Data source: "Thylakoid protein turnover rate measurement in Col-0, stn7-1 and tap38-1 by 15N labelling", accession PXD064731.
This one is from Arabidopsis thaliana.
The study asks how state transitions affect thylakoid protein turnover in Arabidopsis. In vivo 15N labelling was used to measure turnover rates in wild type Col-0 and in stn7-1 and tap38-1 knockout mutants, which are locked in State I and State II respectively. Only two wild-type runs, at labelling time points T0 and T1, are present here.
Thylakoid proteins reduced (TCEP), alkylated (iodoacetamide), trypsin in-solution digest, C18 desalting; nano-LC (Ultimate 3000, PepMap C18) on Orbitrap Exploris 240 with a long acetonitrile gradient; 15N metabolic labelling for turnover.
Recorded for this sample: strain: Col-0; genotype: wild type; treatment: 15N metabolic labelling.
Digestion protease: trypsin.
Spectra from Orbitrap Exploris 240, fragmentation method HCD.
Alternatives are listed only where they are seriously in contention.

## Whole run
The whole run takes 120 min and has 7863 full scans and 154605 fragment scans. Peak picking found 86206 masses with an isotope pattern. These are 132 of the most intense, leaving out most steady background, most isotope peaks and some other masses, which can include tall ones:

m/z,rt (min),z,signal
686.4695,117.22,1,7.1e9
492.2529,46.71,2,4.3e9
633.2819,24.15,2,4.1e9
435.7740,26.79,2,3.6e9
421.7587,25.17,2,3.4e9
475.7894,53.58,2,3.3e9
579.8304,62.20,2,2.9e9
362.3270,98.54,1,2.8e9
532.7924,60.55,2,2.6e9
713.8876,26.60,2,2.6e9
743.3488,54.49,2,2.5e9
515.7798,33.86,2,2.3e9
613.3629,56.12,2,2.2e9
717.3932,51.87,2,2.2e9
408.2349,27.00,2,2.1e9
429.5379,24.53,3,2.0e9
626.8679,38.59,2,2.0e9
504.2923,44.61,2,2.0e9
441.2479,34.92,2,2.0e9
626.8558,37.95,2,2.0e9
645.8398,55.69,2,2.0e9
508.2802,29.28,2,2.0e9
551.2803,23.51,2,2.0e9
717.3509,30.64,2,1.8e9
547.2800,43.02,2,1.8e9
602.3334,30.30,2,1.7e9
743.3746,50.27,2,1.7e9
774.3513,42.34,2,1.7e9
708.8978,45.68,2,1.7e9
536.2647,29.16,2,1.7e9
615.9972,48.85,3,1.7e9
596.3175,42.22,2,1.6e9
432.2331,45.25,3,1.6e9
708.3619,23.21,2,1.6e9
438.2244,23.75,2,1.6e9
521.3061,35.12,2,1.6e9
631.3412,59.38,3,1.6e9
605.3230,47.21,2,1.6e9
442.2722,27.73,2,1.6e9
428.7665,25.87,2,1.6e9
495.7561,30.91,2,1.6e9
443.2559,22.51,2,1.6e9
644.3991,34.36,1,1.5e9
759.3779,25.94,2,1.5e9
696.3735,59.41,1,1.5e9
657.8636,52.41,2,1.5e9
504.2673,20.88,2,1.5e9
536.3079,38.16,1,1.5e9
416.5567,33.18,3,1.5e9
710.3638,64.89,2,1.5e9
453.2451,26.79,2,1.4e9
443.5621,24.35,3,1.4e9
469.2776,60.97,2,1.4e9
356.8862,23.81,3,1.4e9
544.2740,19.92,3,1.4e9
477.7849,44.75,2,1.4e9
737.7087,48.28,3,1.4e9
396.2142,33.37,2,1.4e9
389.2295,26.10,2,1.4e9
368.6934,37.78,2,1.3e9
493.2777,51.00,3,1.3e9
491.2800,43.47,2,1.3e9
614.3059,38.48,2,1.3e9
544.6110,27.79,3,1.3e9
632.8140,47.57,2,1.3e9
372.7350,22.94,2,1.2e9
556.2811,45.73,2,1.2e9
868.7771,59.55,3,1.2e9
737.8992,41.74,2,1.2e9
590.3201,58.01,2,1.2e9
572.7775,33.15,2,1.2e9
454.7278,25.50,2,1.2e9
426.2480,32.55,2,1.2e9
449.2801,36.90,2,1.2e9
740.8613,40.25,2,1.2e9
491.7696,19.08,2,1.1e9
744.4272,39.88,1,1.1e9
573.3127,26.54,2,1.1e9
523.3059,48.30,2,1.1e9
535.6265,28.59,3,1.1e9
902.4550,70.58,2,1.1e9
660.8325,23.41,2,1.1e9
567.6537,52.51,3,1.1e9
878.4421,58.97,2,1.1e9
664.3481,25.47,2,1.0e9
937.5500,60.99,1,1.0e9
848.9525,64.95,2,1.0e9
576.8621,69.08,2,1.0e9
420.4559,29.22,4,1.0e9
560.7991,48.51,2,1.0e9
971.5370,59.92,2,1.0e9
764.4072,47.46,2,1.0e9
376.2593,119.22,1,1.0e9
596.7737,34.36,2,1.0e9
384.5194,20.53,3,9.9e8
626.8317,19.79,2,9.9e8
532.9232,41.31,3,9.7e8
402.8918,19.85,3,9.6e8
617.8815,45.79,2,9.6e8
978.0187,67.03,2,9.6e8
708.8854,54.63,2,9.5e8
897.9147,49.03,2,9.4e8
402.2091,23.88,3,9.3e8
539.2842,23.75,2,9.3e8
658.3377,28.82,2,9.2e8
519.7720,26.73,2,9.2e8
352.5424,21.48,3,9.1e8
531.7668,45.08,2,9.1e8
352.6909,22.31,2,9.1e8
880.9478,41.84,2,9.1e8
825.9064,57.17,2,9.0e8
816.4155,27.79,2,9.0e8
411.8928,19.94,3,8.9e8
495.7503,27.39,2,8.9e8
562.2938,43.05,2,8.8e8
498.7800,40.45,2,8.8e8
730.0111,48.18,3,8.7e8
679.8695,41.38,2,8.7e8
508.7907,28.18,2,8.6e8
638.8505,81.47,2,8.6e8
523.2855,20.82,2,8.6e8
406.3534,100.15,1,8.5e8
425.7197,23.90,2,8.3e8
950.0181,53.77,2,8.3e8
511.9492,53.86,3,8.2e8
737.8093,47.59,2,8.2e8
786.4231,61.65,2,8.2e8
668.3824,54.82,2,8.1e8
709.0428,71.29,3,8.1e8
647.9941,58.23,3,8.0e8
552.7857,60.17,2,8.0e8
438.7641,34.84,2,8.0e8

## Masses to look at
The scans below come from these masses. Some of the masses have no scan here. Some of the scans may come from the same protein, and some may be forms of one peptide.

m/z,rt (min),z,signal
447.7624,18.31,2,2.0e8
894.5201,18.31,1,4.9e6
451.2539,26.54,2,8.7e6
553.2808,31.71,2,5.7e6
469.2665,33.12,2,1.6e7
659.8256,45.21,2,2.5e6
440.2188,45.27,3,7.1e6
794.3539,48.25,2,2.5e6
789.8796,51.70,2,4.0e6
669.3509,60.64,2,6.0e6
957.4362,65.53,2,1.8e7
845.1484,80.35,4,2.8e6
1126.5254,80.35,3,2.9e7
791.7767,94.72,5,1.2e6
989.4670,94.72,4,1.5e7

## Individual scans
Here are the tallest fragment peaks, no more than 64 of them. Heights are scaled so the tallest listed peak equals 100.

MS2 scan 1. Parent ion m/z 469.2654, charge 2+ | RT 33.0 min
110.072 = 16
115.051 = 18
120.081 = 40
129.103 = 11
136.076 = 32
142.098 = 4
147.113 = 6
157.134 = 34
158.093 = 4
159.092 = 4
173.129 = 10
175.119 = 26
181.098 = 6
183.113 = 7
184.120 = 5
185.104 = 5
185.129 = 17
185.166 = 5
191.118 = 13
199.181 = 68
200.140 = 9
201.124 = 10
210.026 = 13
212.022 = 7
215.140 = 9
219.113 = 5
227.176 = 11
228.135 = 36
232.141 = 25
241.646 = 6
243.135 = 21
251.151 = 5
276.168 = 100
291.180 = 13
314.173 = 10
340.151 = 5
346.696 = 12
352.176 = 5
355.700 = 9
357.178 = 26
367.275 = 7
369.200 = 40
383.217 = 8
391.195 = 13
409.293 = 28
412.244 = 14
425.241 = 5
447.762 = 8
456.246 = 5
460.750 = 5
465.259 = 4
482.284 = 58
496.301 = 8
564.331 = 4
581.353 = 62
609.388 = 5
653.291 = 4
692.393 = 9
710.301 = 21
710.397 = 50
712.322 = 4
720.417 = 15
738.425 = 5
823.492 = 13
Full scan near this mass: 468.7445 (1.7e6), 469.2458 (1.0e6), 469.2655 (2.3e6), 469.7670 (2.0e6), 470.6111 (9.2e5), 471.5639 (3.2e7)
Interpretation: (+43.01)-ALEVIHGR
Posterior probability: 90%
Source protein: Chlorophyll a-b binding protein 3, chloroplastic (LHCB3, Q9S7M0)
Fragment matches: imm(H) 110.072, b1 115.051, y1-NH3 158.093, y1 175.119, a2 200.140, LE-CO internal 215.140, b2 228.135, y2 232.141, y4^2 241.646, LE internal 243.135, IH internal 251.151, y5^2 291.180, y6-H2O^2 346.696, y3-NH3 352.176, y6^2 355.700, b3 357.178, y3 369.200, y7^2 412.244, b4 456.246, p-NH3^2 460.750, y4-NH3 465.259, y4 482.284, y5-NH3 564.331, y5 581.353, y6 710.397

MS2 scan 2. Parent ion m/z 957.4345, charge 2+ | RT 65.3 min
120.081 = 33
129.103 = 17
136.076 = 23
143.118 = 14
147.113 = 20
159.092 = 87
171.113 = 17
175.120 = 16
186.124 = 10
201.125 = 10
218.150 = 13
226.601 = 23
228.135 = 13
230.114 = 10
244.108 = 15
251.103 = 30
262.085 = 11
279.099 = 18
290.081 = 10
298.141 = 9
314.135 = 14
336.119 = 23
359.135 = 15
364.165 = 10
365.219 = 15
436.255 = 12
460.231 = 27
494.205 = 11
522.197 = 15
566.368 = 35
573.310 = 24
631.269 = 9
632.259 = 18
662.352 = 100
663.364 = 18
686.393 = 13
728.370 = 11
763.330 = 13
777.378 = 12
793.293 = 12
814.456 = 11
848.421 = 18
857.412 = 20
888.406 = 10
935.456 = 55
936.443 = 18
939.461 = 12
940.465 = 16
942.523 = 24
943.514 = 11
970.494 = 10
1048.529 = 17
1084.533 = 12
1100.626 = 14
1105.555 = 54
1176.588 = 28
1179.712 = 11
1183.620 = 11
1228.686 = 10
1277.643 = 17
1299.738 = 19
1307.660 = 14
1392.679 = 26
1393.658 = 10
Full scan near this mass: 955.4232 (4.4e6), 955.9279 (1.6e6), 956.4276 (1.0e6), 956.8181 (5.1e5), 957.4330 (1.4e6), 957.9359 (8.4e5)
Interpretation: DYGWDTAGLSADPEAFAK
Posterior probability: 99%
Source protein: Chlorophyll a-b binding protein 3, chloroplastic (LHCB3, Q9S7M0)
Fragment matches: imm(F) 120.081, y1-H2O 129.103, imm(Y) 136.076, GL-CO internal 143.118, y1 147.113, imm(W) 159.092, GL internal 171.113, y2-NH3 201.125, y2 218.150, TAG internal 230.114, GW internal 244.108, a2 251.103, b2 279.099, PEA internal 298.141, b3 336.119, GWD internal 359.135, y3 365.219, y4 436.255, a4 494.205, b4 522.197, y6 662.352, y7 777.378, y8 848.421, y9 935.456, y10 1048.529, y11 1105.555, y12 1176.588, y13 1277.643, y14 1392.679

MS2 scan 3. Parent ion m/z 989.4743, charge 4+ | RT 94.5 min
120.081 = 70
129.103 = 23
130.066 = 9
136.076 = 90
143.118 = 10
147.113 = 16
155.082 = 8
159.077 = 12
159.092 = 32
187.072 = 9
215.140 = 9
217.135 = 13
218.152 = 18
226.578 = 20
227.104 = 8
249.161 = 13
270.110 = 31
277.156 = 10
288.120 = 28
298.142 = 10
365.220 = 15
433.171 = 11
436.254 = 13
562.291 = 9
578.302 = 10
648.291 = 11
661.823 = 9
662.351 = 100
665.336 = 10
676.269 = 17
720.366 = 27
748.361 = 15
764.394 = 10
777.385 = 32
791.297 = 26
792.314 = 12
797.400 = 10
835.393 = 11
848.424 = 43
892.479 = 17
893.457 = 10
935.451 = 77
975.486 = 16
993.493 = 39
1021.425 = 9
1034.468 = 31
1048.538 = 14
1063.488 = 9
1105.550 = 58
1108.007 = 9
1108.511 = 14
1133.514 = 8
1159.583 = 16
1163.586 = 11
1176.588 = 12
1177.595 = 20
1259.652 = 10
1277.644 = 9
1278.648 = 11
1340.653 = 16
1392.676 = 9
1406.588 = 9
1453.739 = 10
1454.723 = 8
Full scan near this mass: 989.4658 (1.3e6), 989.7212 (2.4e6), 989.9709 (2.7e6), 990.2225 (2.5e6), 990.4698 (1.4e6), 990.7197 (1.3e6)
Compared with scan 2, the neutral mass is about 2041.01 Da heavier. The peaks in common include that scan's y7, y8, y9, y10, y11, y12, y13 and y14.
Interpretation: YLGPFSVQTPSYLTGEFPGDYGWDTAGLSADPEAFAK
Posterior probability: 99%
Source protein: Chlorophyll a-b binding protein 3, chloroplastic (LHCB3, Q9S7M0)
Fragment matches: imm(F) 120.081, y1-H2O 129.103, imm(Y) 136.076, y1 147.113, GP internal 155.082, TG internal 159.077, imm(W) 159.092, GE internal 187.072, LT internal 215.140, y2 218.152, PE internal 227.104, a2 249.161, PGD internal 270.110, b2 277.156, TGE internal 288.120, PEA internal 298.142, y3 365.220, PGDY internal 433.171, y4 436.254, PSYLT internal 562.291, b5 578.302, y6 662.351, b6 665.336, b7 764.394, y7 777.385, y8 848.424, y9 935.451, b9-H2O 975.486, b9 993.493, y20^2 1034.468, y10 1048.538, y11 1105.550, y21^2 1108.007, y21^2 isotope 1108.511, b11-H2O 1159.583, y12 1176.588, b11 1177.595, y13 1277.644, y13 isotope 1278.648, b12 1340.653, y14 1392.676, b13 1453.739

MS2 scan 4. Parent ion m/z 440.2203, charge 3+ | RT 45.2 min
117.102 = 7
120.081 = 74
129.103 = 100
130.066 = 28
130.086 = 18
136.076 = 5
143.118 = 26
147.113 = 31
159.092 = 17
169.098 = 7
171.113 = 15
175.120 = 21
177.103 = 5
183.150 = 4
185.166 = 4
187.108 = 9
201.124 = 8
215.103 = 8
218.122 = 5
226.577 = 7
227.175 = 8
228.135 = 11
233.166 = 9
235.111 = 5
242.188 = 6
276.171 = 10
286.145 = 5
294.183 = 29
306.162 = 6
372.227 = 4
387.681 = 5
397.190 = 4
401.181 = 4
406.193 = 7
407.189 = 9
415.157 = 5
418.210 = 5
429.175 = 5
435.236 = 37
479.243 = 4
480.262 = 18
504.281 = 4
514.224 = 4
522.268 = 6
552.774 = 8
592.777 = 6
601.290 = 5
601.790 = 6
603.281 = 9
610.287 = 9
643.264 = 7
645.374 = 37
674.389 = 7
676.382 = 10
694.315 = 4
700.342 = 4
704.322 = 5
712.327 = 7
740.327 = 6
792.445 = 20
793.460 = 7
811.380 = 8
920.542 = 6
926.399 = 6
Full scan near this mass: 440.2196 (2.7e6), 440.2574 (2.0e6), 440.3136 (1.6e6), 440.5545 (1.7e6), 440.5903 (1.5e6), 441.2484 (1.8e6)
Interpretation: VDFKEPVWFK + an aluminium ion in place of three protons (+23.958 Da) (site open)
Posterior probability: 90%
Source protein: Chlorophyll a-b binding protein 3, chloroplastic (LHCB3, Q9S7M0)
Fragment matches: imm(F) 120.081, y1-H2O 129.103, y1-NH3 130.086, y1 147.113, imm(W) 159.092, a2 187.108, b2 215.103, y2-H2O 276.171, y2 294.183, y6-H2O^2 406.193, FKE(+23.96) internal 429.175, y7^2 479.243, y3 480.262, y8^2 552.774, y9-H2O^2 601.290, y9-H2O^2 isotope 601.790, y9^2 610.287, b5 643.264, y5 676.382, a6 712.327, b6 740.327, y6-H2O 811.380

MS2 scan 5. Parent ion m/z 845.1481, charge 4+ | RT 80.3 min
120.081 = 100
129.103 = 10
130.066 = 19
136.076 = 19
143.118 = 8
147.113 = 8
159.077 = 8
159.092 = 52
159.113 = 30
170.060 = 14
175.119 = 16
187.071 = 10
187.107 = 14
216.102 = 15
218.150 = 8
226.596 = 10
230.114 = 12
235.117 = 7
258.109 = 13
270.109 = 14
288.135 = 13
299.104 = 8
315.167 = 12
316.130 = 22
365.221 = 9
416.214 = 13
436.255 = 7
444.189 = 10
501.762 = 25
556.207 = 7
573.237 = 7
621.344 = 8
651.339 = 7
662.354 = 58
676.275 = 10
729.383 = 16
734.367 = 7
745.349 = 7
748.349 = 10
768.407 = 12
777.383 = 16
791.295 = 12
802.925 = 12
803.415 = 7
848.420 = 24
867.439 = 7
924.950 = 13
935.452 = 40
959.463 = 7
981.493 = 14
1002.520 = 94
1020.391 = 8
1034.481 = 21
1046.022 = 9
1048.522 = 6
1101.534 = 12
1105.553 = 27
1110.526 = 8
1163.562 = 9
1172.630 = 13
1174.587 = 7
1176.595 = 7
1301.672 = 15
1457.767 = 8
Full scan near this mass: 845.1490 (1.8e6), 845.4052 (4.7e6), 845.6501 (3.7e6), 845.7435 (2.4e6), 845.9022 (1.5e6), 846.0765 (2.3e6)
Compared with scan 3, this peptide measures about 577.30 Da lighter. Shared peaks include scan 3's y6, y7, y8, y9, y10, y11, y12 and y20^2.
Interpretation: SVQTPSYLTGEFPGDYGWDTAGLSADPEAFAK
Posterior probability: 99%
Source protein: Chlorophyll a-b binding protein 3, chloroplastic (LHCB3, Q9S7M0)
Fragment matches: imm(F) 120.081, y1-H2O 129.103, imm(Y) 136.076, y1 147.113, TG internal 159.077, imm(W) 159.092, a2 159.113, GE internal 187.071, b2 187.107, y2 218.150, QT internal 230.114, PGD internal 270.109, b3 315.167, y3 365.221, b4 416.214, y4 436.255, y6 662.354, PGDYGW internal 676.275, b7-H2O 745.349, y7 777.383, y8 848.420, y9 935.452, y20^2 1034.481, y10 1048.522, y11 1105.553, b11 1163.562, y12 1176.595

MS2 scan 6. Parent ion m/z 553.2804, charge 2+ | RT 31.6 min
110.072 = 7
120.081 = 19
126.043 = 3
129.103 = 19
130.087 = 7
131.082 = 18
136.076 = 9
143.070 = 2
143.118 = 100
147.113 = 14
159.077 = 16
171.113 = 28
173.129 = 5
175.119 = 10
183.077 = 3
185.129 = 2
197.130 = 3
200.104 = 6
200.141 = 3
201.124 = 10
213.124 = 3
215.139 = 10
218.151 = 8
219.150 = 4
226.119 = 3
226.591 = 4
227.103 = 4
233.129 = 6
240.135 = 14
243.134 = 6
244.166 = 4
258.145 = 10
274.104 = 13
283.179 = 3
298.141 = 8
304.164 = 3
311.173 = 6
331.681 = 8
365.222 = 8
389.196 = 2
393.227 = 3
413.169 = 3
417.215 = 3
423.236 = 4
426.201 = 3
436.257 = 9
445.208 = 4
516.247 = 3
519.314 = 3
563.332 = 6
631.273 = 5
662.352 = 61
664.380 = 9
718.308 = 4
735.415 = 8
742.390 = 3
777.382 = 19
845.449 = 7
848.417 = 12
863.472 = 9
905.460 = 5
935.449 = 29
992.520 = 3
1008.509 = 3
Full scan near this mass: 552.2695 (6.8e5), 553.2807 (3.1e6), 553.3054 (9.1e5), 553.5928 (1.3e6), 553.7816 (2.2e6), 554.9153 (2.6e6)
Against scan 2, this peptide measures about 808.31 Da lighter. Recurring here: scan 2's y1, y2, y3, y4, y6, y7, y8 and y9.
Interpretation: GLSADPEAFAK
Posterior probability: 99%
Source protein: Chlorophyll a-b binding protein 3, chloroplastic (LHCB3, Q9S7M0)
Fragment matches: imm(F) 120.081, y1-H2O 129.103, y1-NH3 130.087, SA-CO internal 131.082, a2 143.118, y1 147.113, SA internal 159.077, b2 171.113, y2-H2O 200.141, y2-NH3 201.124, y2 218.151, PE internal 227.103, b3-H2O 240.135, b3 258.145, SAD internal 274.104, PEA internal 298.141, b4-H2O 311.173, y6^2 331.681, y3 365.222, y7^2 389.196, ADPE internal 413.169, b5-H2O 426.201, y4 436.257, PEAF internal 445.208, PEAFA internal 516.247, y6 662.352, y7 777.382, y8 848.417, y9 935.449

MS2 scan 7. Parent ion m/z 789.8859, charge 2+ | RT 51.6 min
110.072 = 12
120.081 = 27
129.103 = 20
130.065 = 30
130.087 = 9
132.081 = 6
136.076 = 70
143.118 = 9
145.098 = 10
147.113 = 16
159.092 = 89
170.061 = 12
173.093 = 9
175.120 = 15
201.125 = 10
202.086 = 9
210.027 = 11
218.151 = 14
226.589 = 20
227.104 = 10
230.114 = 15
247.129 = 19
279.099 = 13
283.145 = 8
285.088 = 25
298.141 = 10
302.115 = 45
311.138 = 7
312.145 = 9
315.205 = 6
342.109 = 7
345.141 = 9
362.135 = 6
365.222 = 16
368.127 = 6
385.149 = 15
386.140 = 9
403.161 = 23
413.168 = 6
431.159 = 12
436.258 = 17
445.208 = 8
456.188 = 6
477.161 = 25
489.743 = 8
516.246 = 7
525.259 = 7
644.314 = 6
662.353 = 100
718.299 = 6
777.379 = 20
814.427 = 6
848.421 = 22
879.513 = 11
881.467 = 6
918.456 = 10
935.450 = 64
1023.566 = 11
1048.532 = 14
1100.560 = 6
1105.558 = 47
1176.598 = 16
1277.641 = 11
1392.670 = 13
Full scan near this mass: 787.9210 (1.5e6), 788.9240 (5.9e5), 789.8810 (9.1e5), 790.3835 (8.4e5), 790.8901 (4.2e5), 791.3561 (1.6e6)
Against scan 2, this peptide measures about 335.10 Da lighter. The peaks in common include scan 2's y7, y8, y9, y10, y11, y12, y13 and y14.
Interpretation: WDTAGLSADPEAFAK
Posterior probability: 99%
Source protein: Chlorophyll a-b binding protein 3, chloroplastic (LHCB3, Q9S7M0)
Fragment matches: imm(F) 120.081, y1-H2O 129.103, y1-NH3 130.087, TA-CO internal 145.098, y1 147.113, imm(W) 159.092, TA internal 173.093, y2-NH3 201.125, y2 218.151, PE internal 227.104, TAG internal 230.114, PEA internal 298.141, b2 302.115, DTAG internal 345.141, y3 365.222, b3-H2O 385.149, b3 403.161, ADPE internal 413.168, y4 436.258, PEAF internal 445.208, b4-H2O 456.188, PEAFA internal 516.246, b6 644.314, y6 662.353, y7 777.379, y8 848.421, y9 935.450, y10 1048.532, y11 1105.558, y12 1176.598, y13 1277.641, y14 1392.670

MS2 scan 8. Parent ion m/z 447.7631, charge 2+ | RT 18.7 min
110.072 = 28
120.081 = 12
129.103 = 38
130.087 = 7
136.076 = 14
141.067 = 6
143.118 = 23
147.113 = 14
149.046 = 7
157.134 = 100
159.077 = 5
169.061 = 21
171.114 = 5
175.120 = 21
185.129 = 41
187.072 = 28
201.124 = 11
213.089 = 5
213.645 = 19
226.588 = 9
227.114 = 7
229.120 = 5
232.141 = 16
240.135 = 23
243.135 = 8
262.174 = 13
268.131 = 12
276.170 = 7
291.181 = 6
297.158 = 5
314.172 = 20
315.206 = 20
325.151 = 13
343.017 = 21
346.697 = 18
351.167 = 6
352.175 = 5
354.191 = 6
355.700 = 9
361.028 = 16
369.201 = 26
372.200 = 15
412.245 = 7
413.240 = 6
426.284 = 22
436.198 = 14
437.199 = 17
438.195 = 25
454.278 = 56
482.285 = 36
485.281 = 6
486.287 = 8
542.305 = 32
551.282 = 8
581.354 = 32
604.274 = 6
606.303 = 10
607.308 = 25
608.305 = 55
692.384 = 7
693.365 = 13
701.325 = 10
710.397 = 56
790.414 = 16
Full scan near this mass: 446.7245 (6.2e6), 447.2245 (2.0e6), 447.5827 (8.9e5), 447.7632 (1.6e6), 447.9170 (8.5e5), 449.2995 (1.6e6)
Against scan 1, the neutral mass is about 43.00 Da lighter. The peaks in common include scan 1's y2, y3, y4, y5, y5^2, y6, y6^2 and y7^2. Shifted by that mass: scan 1's b2 to 185.129, b3 to 314.172, b4 to 413.240.
Interpretation: ALEVIHGR
Posterior probability: 99%
Source protein: Chlorophyll a-b binding protein 3, chloroplastic (LHCB3, Q9S7M0)
Fragment matches: imm(H) 110.072, a2 157.134, y1 175.120, b2 185.129, y2 232.141, y5^2 291.181, b3 314.172, y6-H2O^2 346.697, y3-NH3 352.175, y6^2 355.700, y3 369.201, y7^2 412.245, b4 413.240, y4 482.285, y5 581.354, y6-H2O 692.384, y6-NH3 693.365, y6 710.397

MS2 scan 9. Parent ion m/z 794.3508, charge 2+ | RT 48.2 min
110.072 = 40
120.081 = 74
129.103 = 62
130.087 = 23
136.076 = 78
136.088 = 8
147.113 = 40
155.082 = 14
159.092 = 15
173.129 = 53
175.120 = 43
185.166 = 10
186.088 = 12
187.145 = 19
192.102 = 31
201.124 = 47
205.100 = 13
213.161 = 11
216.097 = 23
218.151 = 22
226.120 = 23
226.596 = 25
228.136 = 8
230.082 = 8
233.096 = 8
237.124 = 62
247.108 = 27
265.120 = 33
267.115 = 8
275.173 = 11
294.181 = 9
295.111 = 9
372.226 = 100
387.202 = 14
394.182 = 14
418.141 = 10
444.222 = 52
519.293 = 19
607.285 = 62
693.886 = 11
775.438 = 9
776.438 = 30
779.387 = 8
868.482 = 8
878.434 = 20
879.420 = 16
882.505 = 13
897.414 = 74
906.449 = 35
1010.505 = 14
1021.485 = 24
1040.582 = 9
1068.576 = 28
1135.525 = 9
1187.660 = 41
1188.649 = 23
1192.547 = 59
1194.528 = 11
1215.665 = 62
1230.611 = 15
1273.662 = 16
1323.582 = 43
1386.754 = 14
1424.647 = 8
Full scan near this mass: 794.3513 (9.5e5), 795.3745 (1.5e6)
Interpretation: YTMGNDLWYGPDR
Posterior probability: 99%
Source protein: Chlorophyll a-b binding protein 3, chloroplastic (LHCB3, Q9S7M0)
Fragment matches: imm(Y) 136.076, imm(W) 159.092, y1 175.120, a2 237.124, b2-H2O 247.108, b2 265.120, y3 387.202, MGND internal 418.141, y4 444.222, y5 607.285, y7 906.449, y8 1021.485, y9 1135.525, y10 1192.547, y11 1323.582, y12 1424.647

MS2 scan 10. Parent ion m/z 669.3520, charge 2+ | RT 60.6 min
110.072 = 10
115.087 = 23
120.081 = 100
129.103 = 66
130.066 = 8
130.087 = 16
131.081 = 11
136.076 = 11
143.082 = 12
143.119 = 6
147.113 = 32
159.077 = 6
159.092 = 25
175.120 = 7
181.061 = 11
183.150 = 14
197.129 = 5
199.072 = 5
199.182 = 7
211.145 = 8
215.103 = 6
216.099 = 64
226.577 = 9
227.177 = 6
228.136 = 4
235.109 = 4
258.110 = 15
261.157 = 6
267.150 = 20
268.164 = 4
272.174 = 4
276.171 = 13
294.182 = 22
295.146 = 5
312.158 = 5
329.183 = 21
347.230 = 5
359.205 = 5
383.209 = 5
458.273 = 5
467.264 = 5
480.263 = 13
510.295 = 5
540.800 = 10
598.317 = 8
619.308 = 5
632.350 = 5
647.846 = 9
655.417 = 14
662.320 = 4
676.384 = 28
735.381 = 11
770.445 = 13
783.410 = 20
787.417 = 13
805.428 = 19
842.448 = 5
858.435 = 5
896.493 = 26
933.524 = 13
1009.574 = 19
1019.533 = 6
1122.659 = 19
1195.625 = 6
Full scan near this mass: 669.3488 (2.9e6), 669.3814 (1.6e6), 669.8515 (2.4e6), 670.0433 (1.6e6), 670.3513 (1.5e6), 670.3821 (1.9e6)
Compared with scan 4, the neutral mass is about 19.05 Da heavier. The peaks in common include scan 4's y1, y2, y3 and y5. Moved by the same mass: that scan's b5 to 662.320.
Interpretation: (+43.01)-VDFKEPVWFK
Posterior probability: 90%
Source protein: Chlorophyll a-b binding protein 3, chloroplastic (LHCB3, Q9S7M0)
Fragment matches: a1 115.087, imm(F) 120.081, y1-H2O 129.103, y1-NH3 130.087, b1 143.082, y1 147.113, imm(W) 159.092, PV internal 197.129, b2 258.110, y2-H2O 276.171, y2 294.182, PVW internal 383.209, y7^2 467.264, y3 480.263, y8^2 540.800, y9^2 598.317, b5 662.320, y5 676.384, y6-H2O 787.417, y6 805.428, b7 858.435, y7 933.524, y9 1195.625

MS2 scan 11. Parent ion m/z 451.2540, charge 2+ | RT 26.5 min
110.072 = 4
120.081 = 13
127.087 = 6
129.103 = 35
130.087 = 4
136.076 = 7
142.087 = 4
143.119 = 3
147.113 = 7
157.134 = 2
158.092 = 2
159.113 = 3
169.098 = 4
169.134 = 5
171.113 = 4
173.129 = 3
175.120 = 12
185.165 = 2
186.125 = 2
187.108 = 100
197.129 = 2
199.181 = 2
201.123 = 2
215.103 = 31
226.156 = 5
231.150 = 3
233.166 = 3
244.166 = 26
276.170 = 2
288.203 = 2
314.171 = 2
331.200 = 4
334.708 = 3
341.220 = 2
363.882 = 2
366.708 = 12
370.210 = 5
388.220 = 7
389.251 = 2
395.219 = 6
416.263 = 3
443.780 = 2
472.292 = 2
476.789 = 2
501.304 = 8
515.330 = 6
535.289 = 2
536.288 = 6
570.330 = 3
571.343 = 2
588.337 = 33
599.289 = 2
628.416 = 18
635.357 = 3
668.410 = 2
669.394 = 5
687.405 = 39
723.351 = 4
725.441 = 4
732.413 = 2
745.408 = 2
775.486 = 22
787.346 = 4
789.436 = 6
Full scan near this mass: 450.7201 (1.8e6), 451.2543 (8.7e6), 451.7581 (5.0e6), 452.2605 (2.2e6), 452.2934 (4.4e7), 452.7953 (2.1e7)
Interpretation: DVVSLGSPK
Posterior probability: 99%
Source protein: Chlorophyll a-b binding protein 3, chloroplastic (LHCB3, Q9S7M0)
Fragment matches: y1-H2O 129.103, y1-NH3 130.087, LG-CO internal 143.119, y1 147.113, LG internal 171.113, SL-CO internal 173.129, a2 187.108, SL internal 201.123, b2 215.103, y2-H2O 226.156, y2 244.166, b3 314.171, y3 331.200, y4-H2O 370.210, y4 388.220, y5 501.304, y6-H2O 570.330, y6 588.337, y7-H2O 669.394, y7 687.405

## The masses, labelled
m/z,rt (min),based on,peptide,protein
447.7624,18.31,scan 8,ALEVIHGR,LHCB3
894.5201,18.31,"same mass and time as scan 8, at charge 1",ALEVIHGR,LHCB3
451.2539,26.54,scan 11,DVVSLGSPK,LHCB3
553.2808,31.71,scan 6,GLSADPEAFAK,LHCB3
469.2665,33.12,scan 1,(+43.01)-ALEVIHGR,LHCB3
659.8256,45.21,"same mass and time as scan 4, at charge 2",VDFKEPVWFK + an aluminium ion in place of three protons (+23.958 Da) (site open),LHCB3
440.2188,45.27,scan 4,"VDFKEPVWFK plus an aluminium ion in place of three protons (+23.958 Da), site not determined",LHCB3
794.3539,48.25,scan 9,YTMGNDLWYGPDR,LHCB3
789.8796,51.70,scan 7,WDTAGLSADPEAFAK,LHCB3
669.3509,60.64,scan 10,(+43.01)-VDFKEPVWFK,LHCB3
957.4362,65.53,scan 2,DYGWDTAGLSADPEAFAK,LHCB3
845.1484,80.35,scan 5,SVQTPSYLTGEFPGDYGWDTAGLSADPEAFAK,LHCB3
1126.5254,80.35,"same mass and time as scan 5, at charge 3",SVQTPSYLTGEFPGDYGWDTAGLSADPEAFAK,LHCB3
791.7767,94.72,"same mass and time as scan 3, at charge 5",YLGPFSVQTPSYLTGEFPGDYGWDTAGLSADPEAFAK,LHCB3
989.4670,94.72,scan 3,YLGPFSVQTPSYLTGEFPGDYGWDTAGLSADPEAFAK,LHCB3

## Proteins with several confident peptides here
- Scans 1, 2, 3, 4, 5, 6, 7, 8, 9, 10 and 11: 9 peptides of Chlorophyll a-b binding protein 3, chloroplastic (LHCB3, Q9S7M0). These scans cover residues 31-52, 55-91, 94-101 and 122-131 of its 265 residues.